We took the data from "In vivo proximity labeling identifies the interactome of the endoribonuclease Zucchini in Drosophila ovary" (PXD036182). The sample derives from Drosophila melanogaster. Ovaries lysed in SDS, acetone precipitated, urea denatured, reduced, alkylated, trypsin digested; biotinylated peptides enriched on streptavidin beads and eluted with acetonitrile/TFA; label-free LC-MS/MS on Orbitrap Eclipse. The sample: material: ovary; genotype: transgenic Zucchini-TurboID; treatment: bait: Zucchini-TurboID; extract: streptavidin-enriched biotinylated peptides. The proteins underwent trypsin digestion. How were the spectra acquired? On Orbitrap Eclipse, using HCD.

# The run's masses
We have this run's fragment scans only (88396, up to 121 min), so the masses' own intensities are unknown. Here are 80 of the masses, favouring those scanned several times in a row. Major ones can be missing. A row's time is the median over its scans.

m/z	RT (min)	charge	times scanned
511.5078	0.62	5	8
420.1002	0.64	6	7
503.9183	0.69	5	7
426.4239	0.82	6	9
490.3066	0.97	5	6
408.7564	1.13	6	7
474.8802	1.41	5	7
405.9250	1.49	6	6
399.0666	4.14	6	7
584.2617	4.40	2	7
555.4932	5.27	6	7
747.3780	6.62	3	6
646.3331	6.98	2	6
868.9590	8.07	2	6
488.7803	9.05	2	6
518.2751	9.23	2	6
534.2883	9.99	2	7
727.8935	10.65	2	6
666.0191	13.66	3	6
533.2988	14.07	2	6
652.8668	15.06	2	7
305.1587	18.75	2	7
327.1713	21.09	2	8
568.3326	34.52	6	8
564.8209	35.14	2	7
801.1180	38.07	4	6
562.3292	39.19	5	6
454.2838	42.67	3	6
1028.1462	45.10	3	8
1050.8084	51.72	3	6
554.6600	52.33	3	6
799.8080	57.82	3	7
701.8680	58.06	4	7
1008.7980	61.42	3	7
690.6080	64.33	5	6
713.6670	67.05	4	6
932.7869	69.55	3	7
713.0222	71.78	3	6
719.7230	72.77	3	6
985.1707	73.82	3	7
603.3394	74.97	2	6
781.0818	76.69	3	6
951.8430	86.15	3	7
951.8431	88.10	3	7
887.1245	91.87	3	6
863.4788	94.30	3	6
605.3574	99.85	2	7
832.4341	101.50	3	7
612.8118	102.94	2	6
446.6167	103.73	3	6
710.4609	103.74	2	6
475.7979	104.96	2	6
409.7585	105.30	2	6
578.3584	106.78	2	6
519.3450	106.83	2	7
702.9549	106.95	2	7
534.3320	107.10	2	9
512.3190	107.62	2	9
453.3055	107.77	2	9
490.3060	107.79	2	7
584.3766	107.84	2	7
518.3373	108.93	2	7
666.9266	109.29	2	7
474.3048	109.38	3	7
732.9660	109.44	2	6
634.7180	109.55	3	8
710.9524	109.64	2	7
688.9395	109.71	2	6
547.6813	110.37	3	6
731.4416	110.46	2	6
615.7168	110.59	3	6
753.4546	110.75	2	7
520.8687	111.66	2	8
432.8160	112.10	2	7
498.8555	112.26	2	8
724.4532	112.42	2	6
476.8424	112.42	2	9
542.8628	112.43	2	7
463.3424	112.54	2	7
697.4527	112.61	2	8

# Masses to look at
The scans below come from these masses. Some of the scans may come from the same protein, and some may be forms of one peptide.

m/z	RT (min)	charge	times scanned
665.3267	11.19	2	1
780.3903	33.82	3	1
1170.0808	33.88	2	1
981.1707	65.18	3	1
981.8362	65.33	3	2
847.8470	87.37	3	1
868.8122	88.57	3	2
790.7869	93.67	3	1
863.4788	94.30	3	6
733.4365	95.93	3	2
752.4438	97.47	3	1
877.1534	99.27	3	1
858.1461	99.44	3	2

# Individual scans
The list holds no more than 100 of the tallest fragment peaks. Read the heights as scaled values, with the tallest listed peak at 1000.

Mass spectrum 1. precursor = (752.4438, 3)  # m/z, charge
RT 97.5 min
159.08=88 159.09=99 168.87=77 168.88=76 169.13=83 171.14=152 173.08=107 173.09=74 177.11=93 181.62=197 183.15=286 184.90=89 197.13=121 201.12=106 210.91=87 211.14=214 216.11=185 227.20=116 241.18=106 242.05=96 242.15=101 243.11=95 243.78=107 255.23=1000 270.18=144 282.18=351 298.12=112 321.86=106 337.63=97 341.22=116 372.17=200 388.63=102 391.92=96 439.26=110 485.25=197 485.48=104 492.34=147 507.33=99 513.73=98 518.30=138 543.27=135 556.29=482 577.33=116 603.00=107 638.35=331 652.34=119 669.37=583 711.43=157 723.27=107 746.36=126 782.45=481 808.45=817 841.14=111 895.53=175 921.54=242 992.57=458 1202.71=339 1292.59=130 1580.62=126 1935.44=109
Ranked matches:
- (+57.02)-WQLALILGTPLAIGLGTYAVK [moderate, 75%]
- something else [very weak, 25%]
Assigned peaks: {"y6": 638.35, "y8": 808.45, "y9": 921.54, "y10": 992.57, "y12": 1202.71, "b2": 372.17, "b3": 485.25, "b4": 556.29, "b5": 669.37, "b6": 782.45, "b7": 895.53, "b5-NH3": 652.34, "a1": 216.11, "int(GT)": 159.08, "int(PL-CO)": 183.15, "int(PL)": 211.14, "int(QL)": 242.15, "int(PLA)": 282.18, "int(IGLG)": 341.22, "immonium W": 159.09}

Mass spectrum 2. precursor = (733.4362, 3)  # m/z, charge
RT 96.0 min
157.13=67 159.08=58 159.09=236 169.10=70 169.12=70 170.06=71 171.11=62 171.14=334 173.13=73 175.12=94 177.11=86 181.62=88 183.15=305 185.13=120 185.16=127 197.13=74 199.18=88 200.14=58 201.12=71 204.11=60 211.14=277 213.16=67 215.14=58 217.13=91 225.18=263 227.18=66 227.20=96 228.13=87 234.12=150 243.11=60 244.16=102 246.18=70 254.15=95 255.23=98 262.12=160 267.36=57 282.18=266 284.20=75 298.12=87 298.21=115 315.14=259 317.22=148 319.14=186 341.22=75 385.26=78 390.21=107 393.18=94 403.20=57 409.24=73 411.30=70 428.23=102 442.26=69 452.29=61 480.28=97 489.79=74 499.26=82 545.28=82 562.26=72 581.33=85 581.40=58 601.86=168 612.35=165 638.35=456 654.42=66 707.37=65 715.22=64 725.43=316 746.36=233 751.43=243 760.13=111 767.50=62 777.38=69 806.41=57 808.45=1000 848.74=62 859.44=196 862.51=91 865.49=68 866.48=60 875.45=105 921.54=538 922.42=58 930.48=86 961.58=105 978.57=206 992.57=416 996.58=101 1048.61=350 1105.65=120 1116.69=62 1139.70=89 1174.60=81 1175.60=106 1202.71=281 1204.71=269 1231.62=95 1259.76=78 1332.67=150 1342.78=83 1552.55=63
Ranked matches:
- WQLALILGTPLAIGLGTYAVK [very strong, 99%]
Assigned peaks: {"y2": 246.18, "y3": 317.22, "y4": 480.28, "y5": 581.33, "y6": 638.35, "y7": 751.43, "y8": 808.45, "y9": 921.54, "y10": 992.57, "y11": 1105.65, "y12": 1202.71, "y12++": 601.86, "b2": 315.14, "b3": 428.23, "b4": 499.26, "b5": 612.35, "b6": 725.43, "b9": 996.58, "y14-H2O": 1342.78, "b2-NH3": 298.12, "b9-H2O": 978.57, "b12-H2O": 1259.76, "int(GLG)": 228.13, "int(PLA)": 282.18, "int(ILG)": 284.20, "int(LAL)": 298.21, "int(IGLG)": 341.22, "int(GTYA)": 393.18, "int(LALI)": 411.30, "int(PLAIG)": 452.29, "immonium W": 159.09}

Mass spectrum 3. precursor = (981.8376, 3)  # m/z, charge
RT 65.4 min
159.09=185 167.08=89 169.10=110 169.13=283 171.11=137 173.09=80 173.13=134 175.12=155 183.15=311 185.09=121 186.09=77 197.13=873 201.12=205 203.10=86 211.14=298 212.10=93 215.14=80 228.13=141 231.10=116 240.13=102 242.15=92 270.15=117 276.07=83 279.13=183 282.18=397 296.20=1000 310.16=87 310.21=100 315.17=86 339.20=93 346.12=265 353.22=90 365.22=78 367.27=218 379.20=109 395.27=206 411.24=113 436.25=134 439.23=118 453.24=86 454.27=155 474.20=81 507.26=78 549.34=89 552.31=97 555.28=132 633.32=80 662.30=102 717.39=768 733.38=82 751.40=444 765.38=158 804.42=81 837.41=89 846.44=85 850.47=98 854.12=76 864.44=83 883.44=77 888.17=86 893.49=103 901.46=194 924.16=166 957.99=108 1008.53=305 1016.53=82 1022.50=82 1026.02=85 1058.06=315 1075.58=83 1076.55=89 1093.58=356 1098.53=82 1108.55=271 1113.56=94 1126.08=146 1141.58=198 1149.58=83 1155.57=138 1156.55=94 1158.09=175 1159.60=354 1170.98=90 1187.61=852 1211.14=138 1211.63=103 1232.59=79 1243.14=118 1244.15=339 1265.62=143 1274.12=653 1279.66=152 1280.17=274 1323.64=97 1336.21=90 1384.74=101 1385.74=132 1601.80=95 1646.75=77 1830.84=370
Ranked matches:
- VPVVPSAC(+57.02)FVNTYTRSFIADPLQTMK as its M+2 isotope [strong, 90%]
Assigned peaks: {"y3": 379.20, "y4": 507.26, "y6": 717.39, "y22++": 1274.12, "b2": 197.13, "b3": 296.20, "b4": 395.27, "y22-NH3++": 1265.62, "a2": 169.13, "a4": 367.27, "int(VNT)": 315.17, "int(PLQ)": 339.20, "int(PSAC(+57.02)FV)": 662.30}

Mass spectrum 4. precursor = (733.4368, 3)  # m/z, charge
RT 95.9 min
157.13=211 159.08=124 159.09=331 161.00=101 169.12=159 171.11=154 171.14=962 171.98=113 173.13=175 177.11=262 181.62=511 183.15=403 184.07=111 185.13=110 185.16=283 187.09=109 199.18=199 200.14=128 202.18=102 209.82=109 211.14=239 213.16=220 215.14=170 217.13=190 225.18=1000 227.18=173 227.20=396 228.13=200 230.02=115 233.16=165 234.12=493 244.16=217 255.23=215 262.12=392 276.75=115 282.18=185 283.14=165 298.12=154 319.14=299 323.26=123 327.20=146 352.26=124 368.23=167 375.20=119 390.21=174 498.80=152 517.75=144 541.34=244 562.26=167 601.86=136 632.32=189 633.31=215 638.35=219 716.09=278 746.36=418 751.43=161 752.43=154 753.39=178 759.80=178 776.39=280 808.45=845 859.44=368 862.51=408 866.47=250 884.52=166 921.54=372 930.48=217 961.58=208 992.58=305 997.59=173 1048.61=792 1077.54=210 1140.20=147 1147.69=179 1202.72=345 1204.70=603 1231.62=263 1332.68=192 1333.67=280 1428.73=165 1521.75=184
Same precursor as scan 2 and at about the same time. The peaks in common include that scan's y6, y7, y8, y9, y10, y12 and y12++.
Ranked matches:
- WQLALILGTPLAIGLGTYAVK [strong, 90%]
Assigned peaks: {"y6": 638.35, "y7": 751.43, "y8": 808.45, "y9": 921.54, "y10": 992.58, "y12": 1202.72, "y12++": 601.86, "b2-NH3": 298.12, "immonium W": 159.09}

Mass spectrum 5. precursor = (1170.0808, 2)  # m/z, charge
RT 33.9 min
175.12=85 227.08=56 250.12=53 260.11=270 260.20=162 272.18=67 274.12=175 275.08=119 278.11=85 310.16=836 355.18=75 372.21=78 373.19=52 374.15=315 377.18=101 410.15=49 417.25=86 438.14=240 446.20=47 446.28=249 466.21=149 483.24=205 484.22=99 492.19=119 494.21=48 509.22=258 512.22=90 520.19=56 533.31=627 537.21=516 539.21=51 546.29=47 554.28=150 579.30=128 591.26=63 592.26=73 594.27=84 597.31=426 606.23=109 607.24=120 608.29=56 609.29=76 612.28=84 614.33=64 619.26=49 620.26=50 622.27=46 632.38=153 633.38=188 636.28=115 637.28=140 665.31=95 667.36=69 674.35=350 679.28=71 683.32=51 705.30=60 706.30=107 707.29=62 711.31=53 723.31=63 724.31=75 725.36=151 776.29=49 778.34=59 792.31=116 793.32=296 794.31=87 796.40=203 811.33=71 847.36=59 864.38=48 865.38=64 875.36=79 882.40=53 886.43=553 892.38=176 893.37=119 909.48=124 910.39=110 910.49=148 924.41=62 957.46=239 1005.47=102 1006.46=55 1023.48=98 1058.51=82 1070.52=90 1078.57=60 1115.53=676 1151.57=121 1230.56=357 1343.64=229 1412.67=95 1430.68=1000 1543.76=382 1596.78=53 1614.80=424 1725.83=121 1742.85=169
Ranked matches:
- IEK(+226.08)QAISLDGTAPDQELER [strong, 90%]
Assigned peaks: {"y1": 175.12, "y3": 417.25, "y4": 546.29, "y5": 674.35, "y7": 886.43, "y8": 957.46, "y9": 1058.51, "y10": 1115.53, "y11": 1230.56, "y12": 1343.64, "y13": 1430.68, "y14": 1543.76, "y15": 1614.80, "y16": 1742.85, "b3": 597.31, "b4": 725.36, "b5": 796.40, "b6": 909.48, "y13-H2O": 1412.67, "y15-H2O": 1596.78, "y16-NH3": 1725.83, "b3-H2O": 579.30, "int(K(+226.08)QA)": 554.28, "int(EK(+226.08)Q-H2O)": 594.27, "int(EK(+226.08)Q)": 612.28, "int(K(+226.08)QAI)": 667.36, "int(EK(+226.08)QA)": 683.32}

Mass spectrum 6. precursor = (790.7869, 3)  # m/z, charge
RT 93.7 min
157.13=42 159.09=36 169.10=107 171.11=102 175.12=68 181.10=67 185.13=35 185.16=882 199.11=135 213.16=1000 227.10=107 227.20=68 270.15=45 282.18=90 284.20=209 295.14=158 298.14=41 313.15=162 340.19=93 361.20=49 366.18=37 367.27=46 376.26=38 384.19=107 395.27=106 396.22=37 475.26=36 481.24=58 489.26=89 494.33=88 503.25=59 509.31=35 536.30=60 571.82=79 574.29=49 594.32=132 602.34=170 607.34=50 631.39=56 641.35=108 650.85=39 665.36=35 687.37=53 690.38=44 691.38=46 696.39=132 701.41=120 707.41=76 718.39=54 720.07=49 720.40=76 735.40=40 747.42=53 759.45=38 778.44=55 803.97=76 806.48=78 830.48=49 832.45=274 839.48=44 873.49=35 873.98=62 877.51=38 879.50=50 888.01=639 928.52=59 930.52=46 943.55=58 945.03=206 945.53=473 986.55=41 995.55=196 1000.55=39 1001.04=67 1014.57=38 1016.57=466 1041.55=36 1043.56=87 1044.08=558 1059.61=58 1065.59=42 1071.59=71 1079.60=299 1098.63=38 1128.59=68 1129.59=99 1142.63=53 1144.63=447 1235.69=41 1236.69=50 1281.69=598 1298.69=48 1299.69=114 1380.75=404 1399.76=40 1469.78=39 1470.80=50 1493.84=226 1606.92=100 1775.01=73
Ranked matches:
- VLAPTNPALIVHQAIMVLQWR [very strong, 99%]
Assigned peaks: {"y1": 175.12, "y2": 361.20, "y3": 489.26, "y4": 602.34, "y5": 701.41, "y6": 832.45, "y7": 945.53, "y8": 1016.57, "y9": 1144.63, "y10": 1281.69, "y10++": 641.35, "y11": 1380.75, "y12": 1493.84, "y12++": 747.42, "y13": 1606.92, "y13++": 803.97, "y14++": 839.48, "y15": 1775.01, "y15++": 888.01, "y16++": 945.03, "y17++": 995.55, "y18++": 1044.08, "y18+++": 696.39, "y19++": 1079.60, "y19+++": 720.07, "b2": 213.16, "b3": 284.20, "b9": 877.51, "b20++": 1098.63, "y15-NH3++": 879.50, "y17-H2O++": 986.55, "a2": 185.16, "int(LA-CO)": 157.13, "int(AP)": 169.10, "int(PT-CO)": 171.11, "int(PT-H2O)": 181.10, "int(LA)": 185.13, "int(PT)": 199.11, "int(APT)": 270.15, "int(LAP)": 282.18, "int(PTN-H2O)": 295.14, "int(PTN)": 313.15, "int(APTN)": 384.19, "int(PALI)": 395.27, "int(NPAL)": 396.22, "int(PTNPA)": 481.24, "int(PALIV)": 494.33, "int(PTNPAL)": 594.32, "int(PALIVH)": 631.39, "immonium W": 159.09, "y19+++ M+1": 720.40}

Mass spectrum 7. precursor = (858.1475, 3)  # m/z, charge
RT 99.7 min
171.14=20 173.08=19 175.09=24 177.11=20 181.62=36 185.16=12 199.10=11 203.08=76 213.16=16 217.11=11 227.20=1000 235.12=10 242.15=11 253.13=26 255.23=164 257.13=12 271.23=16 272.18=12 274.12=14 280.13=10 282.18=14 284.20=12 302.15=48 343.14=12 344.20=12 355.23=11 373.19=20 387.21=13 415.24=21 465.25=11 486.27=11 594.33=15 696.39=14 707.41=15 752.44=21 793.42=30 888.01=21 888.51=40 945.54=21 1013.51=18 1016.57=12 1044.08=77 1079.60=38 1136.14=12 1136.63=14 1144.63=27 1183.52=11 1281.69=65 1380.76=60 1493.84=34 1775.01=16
Compared with scan 6, this peptide measures about 202.08 Da heavier. Recurring here: scan 6's y8, y9, y10, y11, y12, y15, y15++ and y18++. Moved by the same mass: scan 6's b2 to 415.24 (b4 here), b3 to 486.27 (b5 here), b9 to 1079.60 (b11 here).
Ranked matches:
- AMVLAPTNPALIVHQAIMVLQWR [very strong, 99%]
Assigned peaks: {"y7": 945.54, "y8": 1016.57, "y9": 1144.63, "y10": 1281.69, "y11": 1380.76, "y12": 1493.84, "y15": 1775.01, "y15++": 888.01, "y18++": 1044.08, "y20++": 1136.14, "b2": 203.08, "b3": 302.15, "b4": 415.24, "b5": 486.27, "b11": 1079.60, "a2": 175.09, "int(LAP)": 282.18, "int(VLA)": 284.20, "int(MVL)": 344.20, "int(PTNPAL)": 594.33, "y15++ M+1": 888.51}

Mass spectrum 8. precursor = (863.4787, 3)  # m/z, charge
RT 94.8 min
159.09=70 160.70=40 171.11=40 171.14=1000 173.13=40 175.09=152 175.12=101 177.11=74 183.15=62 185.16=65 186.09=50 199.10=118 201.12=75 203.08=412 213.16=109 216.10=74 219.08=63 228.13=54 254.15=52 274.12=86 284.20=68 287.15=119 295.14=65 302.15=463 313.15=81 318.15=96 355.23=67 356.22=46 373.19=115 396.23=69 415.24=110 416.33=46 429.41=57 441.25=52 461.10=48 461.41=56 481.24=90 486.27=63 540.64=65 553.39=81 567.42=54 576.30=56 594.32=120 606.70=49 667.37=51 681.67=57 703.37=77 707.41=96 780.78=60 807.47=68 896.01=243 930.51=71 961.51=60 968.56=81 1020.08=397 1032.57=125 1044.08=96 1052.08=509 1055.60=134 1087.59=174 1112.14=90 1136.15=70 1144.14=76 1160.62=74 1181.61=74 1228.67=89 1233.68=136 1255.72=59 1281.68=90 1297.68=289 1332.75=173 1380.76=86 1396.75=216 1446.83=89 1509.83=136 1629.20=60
Relative to scan 7, this peptide measures about 15.99 Da heavier. Recurring here: scan 7's b2, b3, b4 and b5. Moved by the same mass: scan 7's y8 to 1032.57, y9 to 1160.62, y10 to 1297.68, y11 to 1396.75, y12 to 1509.83.
Ranked matches:
- AMVLAPTNPALIVHQAIM(+15.99)VLQWR [very strong, 99%]
Assigned peaks: {"y1": 175.12, "y8": 1032.57, "y9": 1160.62, "y10": 1297.68, "y11": 1396.75, "y12": 1509.83, "y15++": 896.01, "y18++": 1052.08, "y19++": 1087.59, "y20++": 1144.14, "b2": 203.08, "b3": 302.15, "b4": 415.24, "b5": 486.27, "y8-CH4SO": 968.56, "y10-CH4SO": 1233.68, "y11-CH4SO": 1332.75, "y18-CH4SO++": 1020.08, "y19-CH4SO++": 1055.60, "y20-CH4SO++": 1112.14, "a2": 175.09, "int(VLA)": 284.20, "int(PTN-H2O)": 295.14, "int(PTN)": 313.15, "int(NPAL)": 396.23, "int(PTNPA)": 481.24, "int(PTNPAL)": 594.32, "immonium W": 159.09}

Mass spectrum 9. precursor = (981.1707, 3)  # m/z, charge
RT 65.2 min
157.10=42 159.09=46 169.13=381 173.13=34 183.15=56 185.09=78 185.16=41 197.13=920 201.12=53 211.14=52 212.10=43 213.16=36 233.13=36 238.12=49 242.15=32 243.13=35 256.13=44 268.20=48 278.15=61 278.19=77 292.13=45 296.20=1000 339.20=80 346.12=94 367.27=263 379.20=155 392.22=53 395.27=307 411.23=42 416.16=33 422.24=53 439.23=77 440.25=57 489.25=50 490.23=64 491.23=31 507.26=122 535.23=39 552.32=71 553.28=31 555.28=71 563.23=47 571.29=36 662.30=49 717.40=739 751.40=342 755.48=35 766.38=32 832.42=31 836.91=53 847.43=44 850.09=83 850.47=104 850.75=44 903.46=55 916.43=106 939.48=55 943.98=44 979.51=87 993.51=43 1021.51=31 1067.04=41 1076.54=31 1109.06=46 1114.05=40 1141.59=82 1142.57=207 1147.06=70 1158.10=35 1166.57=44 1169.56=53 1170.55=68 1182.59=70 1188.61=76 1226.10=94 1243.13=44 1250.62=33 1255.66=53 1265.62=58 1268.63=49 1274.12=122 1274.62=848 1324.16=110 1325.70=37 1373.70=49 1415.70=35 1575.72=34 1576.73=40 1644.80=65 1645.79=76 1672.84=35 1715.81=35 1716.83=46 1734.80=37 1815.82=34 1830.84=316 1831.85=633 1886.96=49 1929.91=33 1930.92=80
Ranked matches:
- VPVVPSAC(+57.02)FVNTYTRSFIADPLQTMK [strong, 90%]
Assigned peaks: {"y2": 278.15, "y3": 379.20, "y4": 507.26, "y6": 717.40, "y7": 832.42, "y8": 903.46, "y22++": 1274.12, "b2": 197.13, "b3": 296.20, "b4": 395.27, "y4-H2O": 489.25, "y4-NH3": 490.23, "y22-NH3++": 1265.62, "b3-H2O": 278.19, "b9-H2O": 939.48, "b24-NH3++": 1324.16, "a2": 169.13, "a3": 268.20, "a4": 367.27, "int(PS-CO)": 157.10, "int(PL-CO)": 183.15, "int(PS)": 185.09, "int(PL)": 211.14, "int(PSA-H2O)": 238.12, "int(LQ)": 242.15, "int(PSA)": 256.13, "int(PLQ)": 339.20, "int(PSAC(+57.02))": 416.16, "int(PLQT)": 440.25, "int(PSAC(+57.02)F)": 563.23, "int(PLQTM)": 571.29, "int(PSAC(+57.02)FV)": 662.30}

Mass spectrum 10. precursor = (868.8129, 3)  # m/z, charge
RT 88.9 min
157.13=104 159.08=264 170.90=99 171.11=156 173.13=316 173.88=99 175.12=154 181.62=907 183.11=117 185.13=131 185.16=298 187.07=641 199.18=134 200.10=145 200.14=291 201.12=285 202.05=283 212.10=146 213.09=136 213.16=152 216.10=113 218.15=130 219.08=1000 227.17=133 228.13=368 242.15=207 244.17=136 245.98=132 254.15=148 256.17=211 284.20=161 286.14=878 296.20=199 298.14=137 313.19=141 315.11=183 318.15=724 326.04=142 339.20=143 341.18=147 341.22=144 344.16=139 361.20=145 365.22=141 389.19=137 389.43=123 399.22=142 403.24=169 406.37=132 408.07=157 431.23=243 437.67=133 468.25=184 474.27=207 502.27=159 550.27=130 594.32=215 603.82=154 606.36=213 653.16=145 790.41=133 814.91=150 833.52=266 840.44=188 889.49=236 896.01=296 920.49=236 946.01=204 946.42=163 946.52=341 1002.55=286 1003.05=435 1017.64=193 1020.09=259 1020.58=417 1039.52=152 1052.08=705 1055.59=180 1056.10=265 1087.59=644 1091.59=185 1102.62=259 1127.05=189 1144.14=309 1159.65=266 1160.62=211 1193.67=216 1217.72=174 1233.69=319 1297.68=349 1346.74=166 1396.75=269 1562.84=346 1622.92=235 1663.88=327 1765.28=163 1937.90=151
Against scan 8, this peptide measures about 16.00 Da heavier. Shared peaks include scan 8's y1, y9, y10, y11, y15++, y18++, y19++ and y20++. Shifted by that mass: scan 8's b3 to 318.15, b4 to 431.23, b5 to 502.27.
Ranked matches:
- AM(+15.99)VLAPTNPALIVHQAIM(+15.99)VLQWR [very strong, 99%]
Assigned peaks: {"y1": 175.12, "y2": 361.20, "y9": 1160.62, "y10": 1297.68, "y11": 1396.75, "y13": 1622.92, "y15++": 896.01, "y18++": 1052.08, "y19++": 1087.59, "y20++": 1144.14, "y21++": 1193.67, "b2": 219.08, "b3": 318.15, "b4": 431.23, "b5": 502.27, "y10-CH4SO": 1233.69, "y18-CH4SO++": 1020.09, "y19-CH4SO++": 1055.59, "a4": 403.24, "a5": 474.27, "int(VLA)": 284.20, "int(QAI)": 313.19, "int(VLQ)": 341.22, "int(PTNPAL)": 594.32, "y19-CH4SO++ M+1": 1056.10}

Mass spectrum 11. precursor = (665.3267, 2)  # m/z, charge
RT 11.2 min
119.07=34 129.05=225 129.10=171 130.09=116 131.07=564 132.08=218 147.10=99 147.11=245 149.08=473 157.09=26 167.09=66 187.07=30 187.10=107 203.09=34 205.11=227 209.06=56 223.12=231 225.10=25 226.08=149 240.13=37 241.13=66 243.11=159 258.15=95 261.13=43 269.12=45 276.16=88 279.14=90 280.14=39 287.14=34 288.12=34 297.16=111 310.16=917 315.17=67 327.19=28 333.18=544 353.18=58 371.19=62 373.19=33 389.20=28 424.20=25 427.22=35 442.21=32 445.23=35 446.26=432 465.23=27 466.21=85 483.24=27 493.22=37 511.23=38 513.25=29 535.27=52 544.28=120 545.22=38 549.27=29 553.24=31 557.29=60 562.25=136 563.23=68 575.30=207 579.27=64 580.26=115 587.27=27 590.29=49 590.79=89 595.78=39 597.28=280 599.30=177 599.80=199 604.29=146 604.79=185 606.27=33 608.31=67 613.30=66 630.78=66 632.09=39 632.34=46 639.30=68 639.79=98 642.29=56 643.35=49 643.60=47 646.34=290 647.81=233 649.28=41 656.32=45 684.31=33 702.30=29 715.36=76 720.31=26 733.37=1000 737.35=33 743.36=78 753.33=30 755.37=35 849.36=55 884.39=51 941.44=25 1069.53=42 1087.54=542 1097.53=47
Ranked matches:
- NQK(+226.08)SAELGEK [strong, 90%]
Assigned peaks: {"y1": 147.11, "y2": 276.16, "y3": 333.18, "y4": 446.26, "y5": 575.30, "y6": 646.34, "y7": 733.37, "y8": 1087.54, "y8++": 544.28, "y9++": 608.31, "b2": 243.11, "b3": 597.28, "b4": 684.31, "b6": 884.39, "y1-H2O": 129.10, "y1-NH3": 130.09, "y2-H2O": 258.15, "y3-H2O": 315.17, "y5-H2O": 557.29, "y7-H2O": 715.36, "y8-H2O": 1069.53, "y8-H2O++": 535.27, "y9-H2O++": 599.30, "y9-NH3++": 599.80, "b2-H2O": 225.10, "b2-NH3": 226.08, "b3-H2O": 579.27, "b3-NH3": 580.26, "b5-H2O": 737.35, "precursor-H2O++": 656.32, "int(GE)": 187.07, "int(SAE)": 288.12, "int(AELG)": 371.19, "int(K(+226.08)S-H2O)": 424.20, "int(K(+226.08)S)": 442.21, "int(QK(+226.08))": 483.24, "int(K(+226.08)SA)": 513.25, "int(K(+226.08)SAE)": 642.29}

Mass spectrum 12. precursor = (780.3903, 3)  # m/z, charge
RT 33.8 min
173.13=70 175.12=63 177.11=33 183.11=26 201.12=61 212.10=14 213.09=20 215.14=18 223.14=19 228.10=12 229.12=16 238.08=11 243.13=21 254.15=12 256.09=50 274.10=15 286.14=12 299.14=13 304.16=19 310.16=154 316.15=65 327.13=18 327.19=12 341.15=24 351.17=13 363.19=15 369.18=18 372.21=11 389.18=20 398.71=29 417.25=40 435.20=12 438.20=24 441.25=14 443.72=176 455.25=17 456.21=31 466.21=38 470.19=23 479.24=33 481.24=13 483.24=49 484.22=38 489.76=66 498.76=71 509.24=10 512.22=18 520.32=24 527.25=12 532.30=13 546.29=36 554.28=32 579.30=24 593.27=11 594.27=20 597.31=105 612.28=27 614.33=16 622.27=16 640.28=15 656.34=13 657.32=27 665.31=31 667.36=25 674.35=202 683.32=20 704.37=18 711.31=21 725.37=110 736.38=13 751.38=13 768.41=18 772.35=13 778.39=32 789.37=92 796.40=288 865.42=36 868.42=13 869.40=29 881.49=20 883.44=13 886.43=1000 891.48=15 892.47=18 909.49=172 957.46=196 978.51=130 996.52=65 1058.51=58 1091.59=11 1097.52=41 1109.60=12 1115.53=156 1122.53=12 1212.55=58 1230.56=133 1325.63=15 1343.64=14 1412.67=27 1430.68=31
The same neutral mass as scan 5, at another charge and at about the same time. The peaks in common include that scan's y5, y7, y8, y9, y10, y11, y12 and y13.
Ranked matches:
- IEK(+226.08)QAISLDGTAPDQELER [strong, 90%]
Assigned peaks: {"y1": 175.12, "y2": 304.16, "y3": 417.25, "y4": 546.29, "y5": 674.35, "y6": 789.37, "y7": 886.43, "y7++": 443.72, "y8": 957.46, "y8++": 479.24, "y9": 1058.51, "y10": 1115.53, "y11": 1230.56, "y12": 1343.64, "y13": 1430.68, "b2": 243.13, "b3": 597.31, "b4": 725.37, "b4++": 363.19, "b5": 796.40, "b5++": 398.71, "b6": 909.49, "b6++": 455.25, "b7": 996.52, "b7++": 498.76, "b8": 1109.60, "y5-H2O": 656.34, "y5-NH3": 657.32, "y6-NH3": 772.35, "y7-H2O": 868.42, "y7-NH3": 869.40, "y7-NH3++": 435.20, "y10-H2O": 1097.52, "y11-H2O": 1212.55, "y12-H2O": 1325.63, "y13-H2O": 1412.67, "b3-H2O": 579.30, "b5-H2O": 778.39, "b6-H2O": 891.48, "b6-NH3": 892.47, "b7-H2O": 978.51, "b7-H2O++": 489.76, "b8-H2O": 1091.59, "a2": 215.14, "a5": 768.41, "a6": 881.49, "int(IS-CO)": 173.13, "int(IS-H2O)": 183.11, "int(IS)": 201.12, "int(PD)": 213.09, "int(LD)": 229.12, "int(DGT-H2O)": 256.09, "int(DGT)": 274.10, "int(LDG)": 286.14, "int(SLD)": 316.15, "int(PDQ)": 341.15, "int(EK(+226.08)-H2O)": 466.21, "int(PDQE)": 470.19, "int(K(+226.08)Q)": 483.24, "int(EK(+226.08))": 484.22, "int(K(+226.08)QA)": 554.28, "int(EK(+226.08)Q-H2O)": 594.27, "int(EK(+226.08)Q)": 612.28, "int(K(+226.08)QAI)": 667.36, "int(EK(+226.08)QA)": 683.32}

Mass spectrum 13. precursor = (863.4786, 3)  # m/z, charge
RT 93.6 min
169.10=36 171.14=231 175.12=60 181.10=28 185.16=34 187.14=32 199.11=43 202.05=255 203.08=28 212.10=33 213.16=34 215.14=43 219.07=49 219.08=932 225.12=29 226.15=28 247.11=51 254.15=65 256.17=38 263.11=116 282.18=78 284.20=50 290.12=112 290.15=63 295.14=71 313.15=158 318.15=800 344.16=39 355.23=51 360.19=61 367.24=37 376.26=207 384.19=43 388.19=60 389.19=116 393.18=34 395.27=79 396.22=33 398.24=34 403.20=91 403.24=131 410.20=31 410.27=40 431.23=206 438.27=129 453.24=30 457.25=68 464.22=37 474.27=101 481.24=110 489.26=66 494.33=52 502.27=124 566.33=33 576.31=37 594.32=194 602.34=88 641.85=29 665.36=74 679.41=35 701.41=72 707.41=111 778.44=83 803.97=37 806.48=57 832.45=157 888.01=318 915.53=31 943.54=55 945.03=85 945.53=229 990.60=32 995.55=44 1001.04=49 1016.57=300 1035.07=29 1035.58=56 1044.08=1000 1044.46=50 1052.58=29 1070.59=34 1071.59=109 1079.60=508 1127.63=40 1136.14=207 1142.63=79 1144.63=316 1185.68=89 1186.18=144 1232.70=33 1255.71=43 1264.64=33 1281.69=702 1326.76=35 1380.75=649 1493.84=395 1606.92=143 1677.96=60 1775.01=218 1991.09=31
Against scan 10, this peptide measures about 16.00 Da lighter. Shared peaks include scan 10's b2, b3, b4, b5 and y1. Moved by the same mass, divided by the ion's charge: scan 10's y9 to 1144.63, y10 to 1281.69, y11 to 1380.75, y13 to 1606.92, y15++ to 888.01.
Ranked matches:
- AM(+15.99)VLAPTNPALIVHQAIMVLQWR [very strong, 99%]
Assigned peaks: {"y1": 175.12, "y3": 489.26, "y4": 602.34, "y5": 701.41, "y6": 832.45, "y7": 945.53, "y8": 1016.57, "y9": 1144.63, "y10": 1281.69, "y11": 1380.75, "y12": 1493.84, "y13": 1606.92, "y13++": 803.97, "y14": 1677.96, "y15": 1775.01, "y15++": 888.01, "y16++": 945.03, "y17++": 995.55, "y18++": 1044.08, "y19++": 1079.60, "y20++": 1136.14, "y21++": 1185.68, "b2": 219.08, "b3": 318.15, "b4": 431.23, "b5": 502.27, "y18-H2O++": 1035.07, "y18-NH3++": 1035.58, "y19-H2O++": 1070.59, "y20-NH3++": 1127.63, "b3-CH4SO": 254.15, "b4-CH4SO": 367.24, "b5-CH4SO": 438.27, "a3": 290.15, "a4": 403.24, "a5": 474.27, "int(AP)": 169.10, "int(PT-H2O)": 181.10, "int(VL-CO)": 185.16, "int(PT)": 199.11, "int(NP)": 212.10, "int(VL)": 213.16, "int(M(+15.99)V)": 247.11, "int(LAP)": 282.18, "int(VLA)": 284.20, "int(PTN-H2O)": 295.14, "int(PTN)": 313.15, "int(M(+15.99)VL)": 360.19, "int(APTN)": 384.19, "int(PALI)": 395.27, "int(NPAL)": 396.22, "int(PTNP)": 410.20, "int(PTNPA)": 481.24, "int(PALIV)": 494.33, "int(PTNPAL)": 594.32, "y21++ M+1": 1186.18}

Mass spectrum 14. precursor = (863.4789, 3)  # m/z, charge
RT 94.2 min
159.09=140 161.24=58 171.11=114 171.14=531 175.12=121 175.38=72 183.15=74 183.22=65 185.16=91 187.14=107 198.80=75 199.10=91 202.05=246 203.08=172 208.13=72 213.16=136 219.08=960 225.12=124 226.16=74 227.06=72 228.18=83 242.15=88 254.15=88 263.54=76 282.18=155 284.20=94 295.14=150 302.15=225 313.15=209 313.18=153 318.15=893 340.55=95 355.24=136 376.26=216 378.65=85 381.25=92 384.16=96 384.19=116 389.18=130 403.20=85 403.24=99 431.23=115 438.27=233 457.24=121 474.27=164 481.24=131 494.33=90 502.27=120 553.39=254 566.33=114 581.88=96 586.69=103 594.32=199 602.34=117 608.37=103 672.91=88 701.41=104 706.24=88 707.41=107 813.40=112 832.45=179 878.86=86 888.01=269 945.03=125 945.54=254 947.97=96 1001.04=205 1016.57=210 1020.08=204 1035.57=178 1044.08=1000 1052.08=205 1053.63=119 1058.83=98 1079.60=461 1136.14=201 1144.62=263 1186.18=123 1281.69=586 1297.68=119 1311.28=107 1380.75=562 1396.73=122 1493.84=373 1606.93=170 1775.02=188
The same precursor as scan 13. Recurring here: scan 13's y12, y13, y15, y15++, y16++, y18++, y19++ and y20++.
Ranked matches:
- AM(+15.99)VLAPTNPALIVHQAIMVLQWR [very strong, 99%]
Assigned peaks: {"y1": 175.12, "y4": 602.34, "y5": 701.41, "y6": 832.45, "y7": 945.54, "y8": 1016.57, "y9": 1144.62, "y10": 1281.69, "y11": 1380.75, "y12": 1493.84, "y13": 1606.93, "y15": 1775.02, "y15++": 888.01, "y16++": 945.03, "y18++": 1044.08, "y19++": 1079.60, "y20++": 1136.14, "b2": 219.08, "b3": 318.15, "b4": 431.23, "b5": 502.27, "y18-NH3++": 1035.57, "b3-CH4SO": 254.15, "b5-CH4SO": 438.27, "a4": 403.24, "a5": 474.27, "int(VL-CO)": 185.16, "int(VL)": 213.16, "int(LQ)": 242.15, "int(LAP)": 282.18, "int(VLA)": 284.20, "int(PTN-H2O)": 295.14, "int(PTN)": 313.15, "int(VLAP)": 381.25, "int(APTN)": 384.19, "int(PTNPA)": 481.24, "int(PALIV)": 494.33, "int(PTNPAL)": 594.32, "immonium W": 159.09}

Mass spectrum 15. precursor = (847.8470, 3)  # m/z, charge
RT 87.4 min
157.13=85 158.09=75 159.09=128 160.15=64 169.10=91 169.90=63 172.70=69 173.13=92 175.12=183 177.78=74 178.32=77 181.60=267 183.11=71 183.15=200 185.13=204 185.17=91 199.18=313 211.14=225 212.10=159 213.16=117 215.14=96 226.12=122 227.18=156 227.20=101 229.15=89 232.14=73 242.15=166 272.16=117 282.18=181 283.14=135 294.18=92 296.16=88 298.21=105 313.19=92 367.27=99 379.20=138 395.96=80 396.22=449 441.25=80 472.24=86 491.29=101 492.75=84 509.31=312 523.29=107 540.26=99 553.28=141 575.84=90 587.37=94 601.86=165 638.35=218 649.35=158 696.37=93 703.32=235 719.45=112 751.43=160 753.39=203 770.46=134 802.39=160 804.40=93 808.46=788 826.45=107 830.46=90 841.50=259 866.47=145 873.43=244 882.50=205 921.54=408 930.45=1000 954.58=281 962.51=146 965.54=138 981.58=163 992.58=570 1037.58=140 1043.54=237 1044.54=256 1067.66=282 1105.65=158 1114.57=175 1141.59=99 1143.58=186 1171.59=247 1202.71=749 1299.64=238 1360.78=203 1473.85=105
Ranked matches:
- LTKWQLALILGTPLAIGLGTYAVK as its M+1 isotope [very strong, 99%]
Assigned peaks: {"y6": 638.35, "y7": 751.43, "y8": 808.46, "y9": 921.54, "y10": 992.58, "y11": 1105.65, "y12": 1202.71, "y12++": 601.86, "y14": 1360.78, "b2": 215.14, "b6": 770.46, "b7": 841.50, "b8": 954.58, "b9": 1067.66, "y2-NH3": 229.15, "int(AIG)": 242.15, "int(LGT)": 272.16, "int(PLA)": 282.18, "int(LAL)": 298.21, "immonium W": 159.09}

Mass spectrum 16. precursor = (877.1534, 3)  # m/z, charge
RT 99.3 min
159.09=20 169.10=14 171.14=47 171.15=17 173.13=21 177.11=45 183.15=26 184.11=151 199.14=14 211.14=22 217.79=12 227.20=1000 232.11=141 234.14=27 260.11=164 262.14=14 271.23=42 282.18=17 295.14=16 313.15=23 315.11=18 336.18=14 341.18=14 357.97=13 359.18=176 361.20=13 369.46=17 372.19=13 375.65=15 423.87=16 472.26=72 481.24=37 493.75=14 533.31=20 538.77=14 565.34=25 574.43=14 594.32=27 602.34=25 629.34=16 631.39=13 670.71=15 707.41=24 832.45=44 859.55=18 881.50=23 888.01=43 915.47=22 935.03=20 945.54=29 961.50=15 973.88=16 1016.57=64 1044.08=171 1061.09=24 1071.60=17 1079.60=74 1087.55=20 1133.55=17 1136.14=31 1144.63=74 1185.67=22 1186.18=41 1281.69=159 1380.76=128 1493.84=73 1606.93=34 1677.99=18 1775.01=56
Compared with scan 7, the neutral mass is about 57.02 Da heavier. The peaks in common include that scan's y9, y10, y11, y12, y15, y15++, y18++ and y20++. Shifted by that mass: scan 7's b2 to 260.11, b3 to 359.18, b4 to 472.26.
Ranked matches:
- (+57.02)-AMVLAPTNPALIVHQAIMVLQWR [moderate, 70%]
- something else [very weak, 30%]
Assigned peaks: {"y2": 361.20, "y4": 602.34, "y6": 832.45, "y7": 945.54, "y8": 1016.57, "y9": 1144.63, "y10": 1281.69, "y11": 1380.76, "y12": 1493.84, "y13": 1606.93, "y15": 1775.01, "y15++": 888.01, "y18++": 1044.08, "y19++": 1079.60, "y20++": 1136.14, "y21++": 1185.67, "b2": 260.11, "b3": 359.18, "b4": 472.26, "a2": 232.11, "int(AP)": 169.10, "int(LAP)": 282.18, "int(PTN-H2O)": 295.14, "int(PTN)": 313.15, "int(PTNPA)": 481.24, "int(PTNPAL)": 594.32, "int(PALIVH)": 631.39, "immonium W": 159.09, "y21++ M+1": 1186.18}

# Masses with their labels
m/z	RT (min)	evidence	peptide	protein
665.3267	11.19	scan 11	NQK(+226.08)SAELGEK	Tom70
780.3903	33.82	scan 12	IEK(+226.08)QAISLDGTAPDQELER	Tom70
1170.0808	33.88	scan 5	IEK(+226.08)QAISLDGTAPDQELER	Tom70
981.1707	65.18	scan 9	VPVVPSAC(+57.02)FVNTYTRSFIADPLQTMK	Tom70
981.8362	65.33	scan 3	VPVVPSAC(+57.02)FVNTYTRSFIADPLQTMK as its M+2 isotope	Tom70
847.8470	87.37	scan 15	LTKWQLALILGTPLAIGLGTYAVK as its M+1 isotope	Tom70
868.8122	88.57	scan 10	AM(+15.99)VLAPTNPALIVHQAIM(+15.99)VLQWR	Tom70
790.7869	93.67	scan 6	VLAPTNPALIVHQAIMVLQWR	Tom70
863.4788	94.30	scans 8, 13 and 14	AM(+15.99)VLAPTNPALIVHQAIMVLQWR	Tom70
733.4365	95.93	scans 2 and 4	WQLALILGTPLAIGLGTYAVK	Tom70
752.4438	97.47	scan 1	(+57.02)-WQLALILGTPLAIGLGTYAVK (uncertain)	Tom70, if the peptide is right
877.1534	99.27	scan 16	(+57.02)-AMVLAPTNPALIVHQAIMVLQWR (uncertain)	Tom70, if the peptide is right
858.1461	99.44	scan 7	AMVLAPTNPALIVHQAIMVLQWR	Tom70

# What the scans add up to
- Scans 2, 3, 4, 5, 6, 7, 8, 9, 10, 11, 12, 13, 14 and 15: 7 peptides of RE66761p (Tom70, Q8MT29). These scans cover residues 12-35, 55-83, 224-249 and 469-491 of its 589 residues. Scans 1 and 16 may belong here too.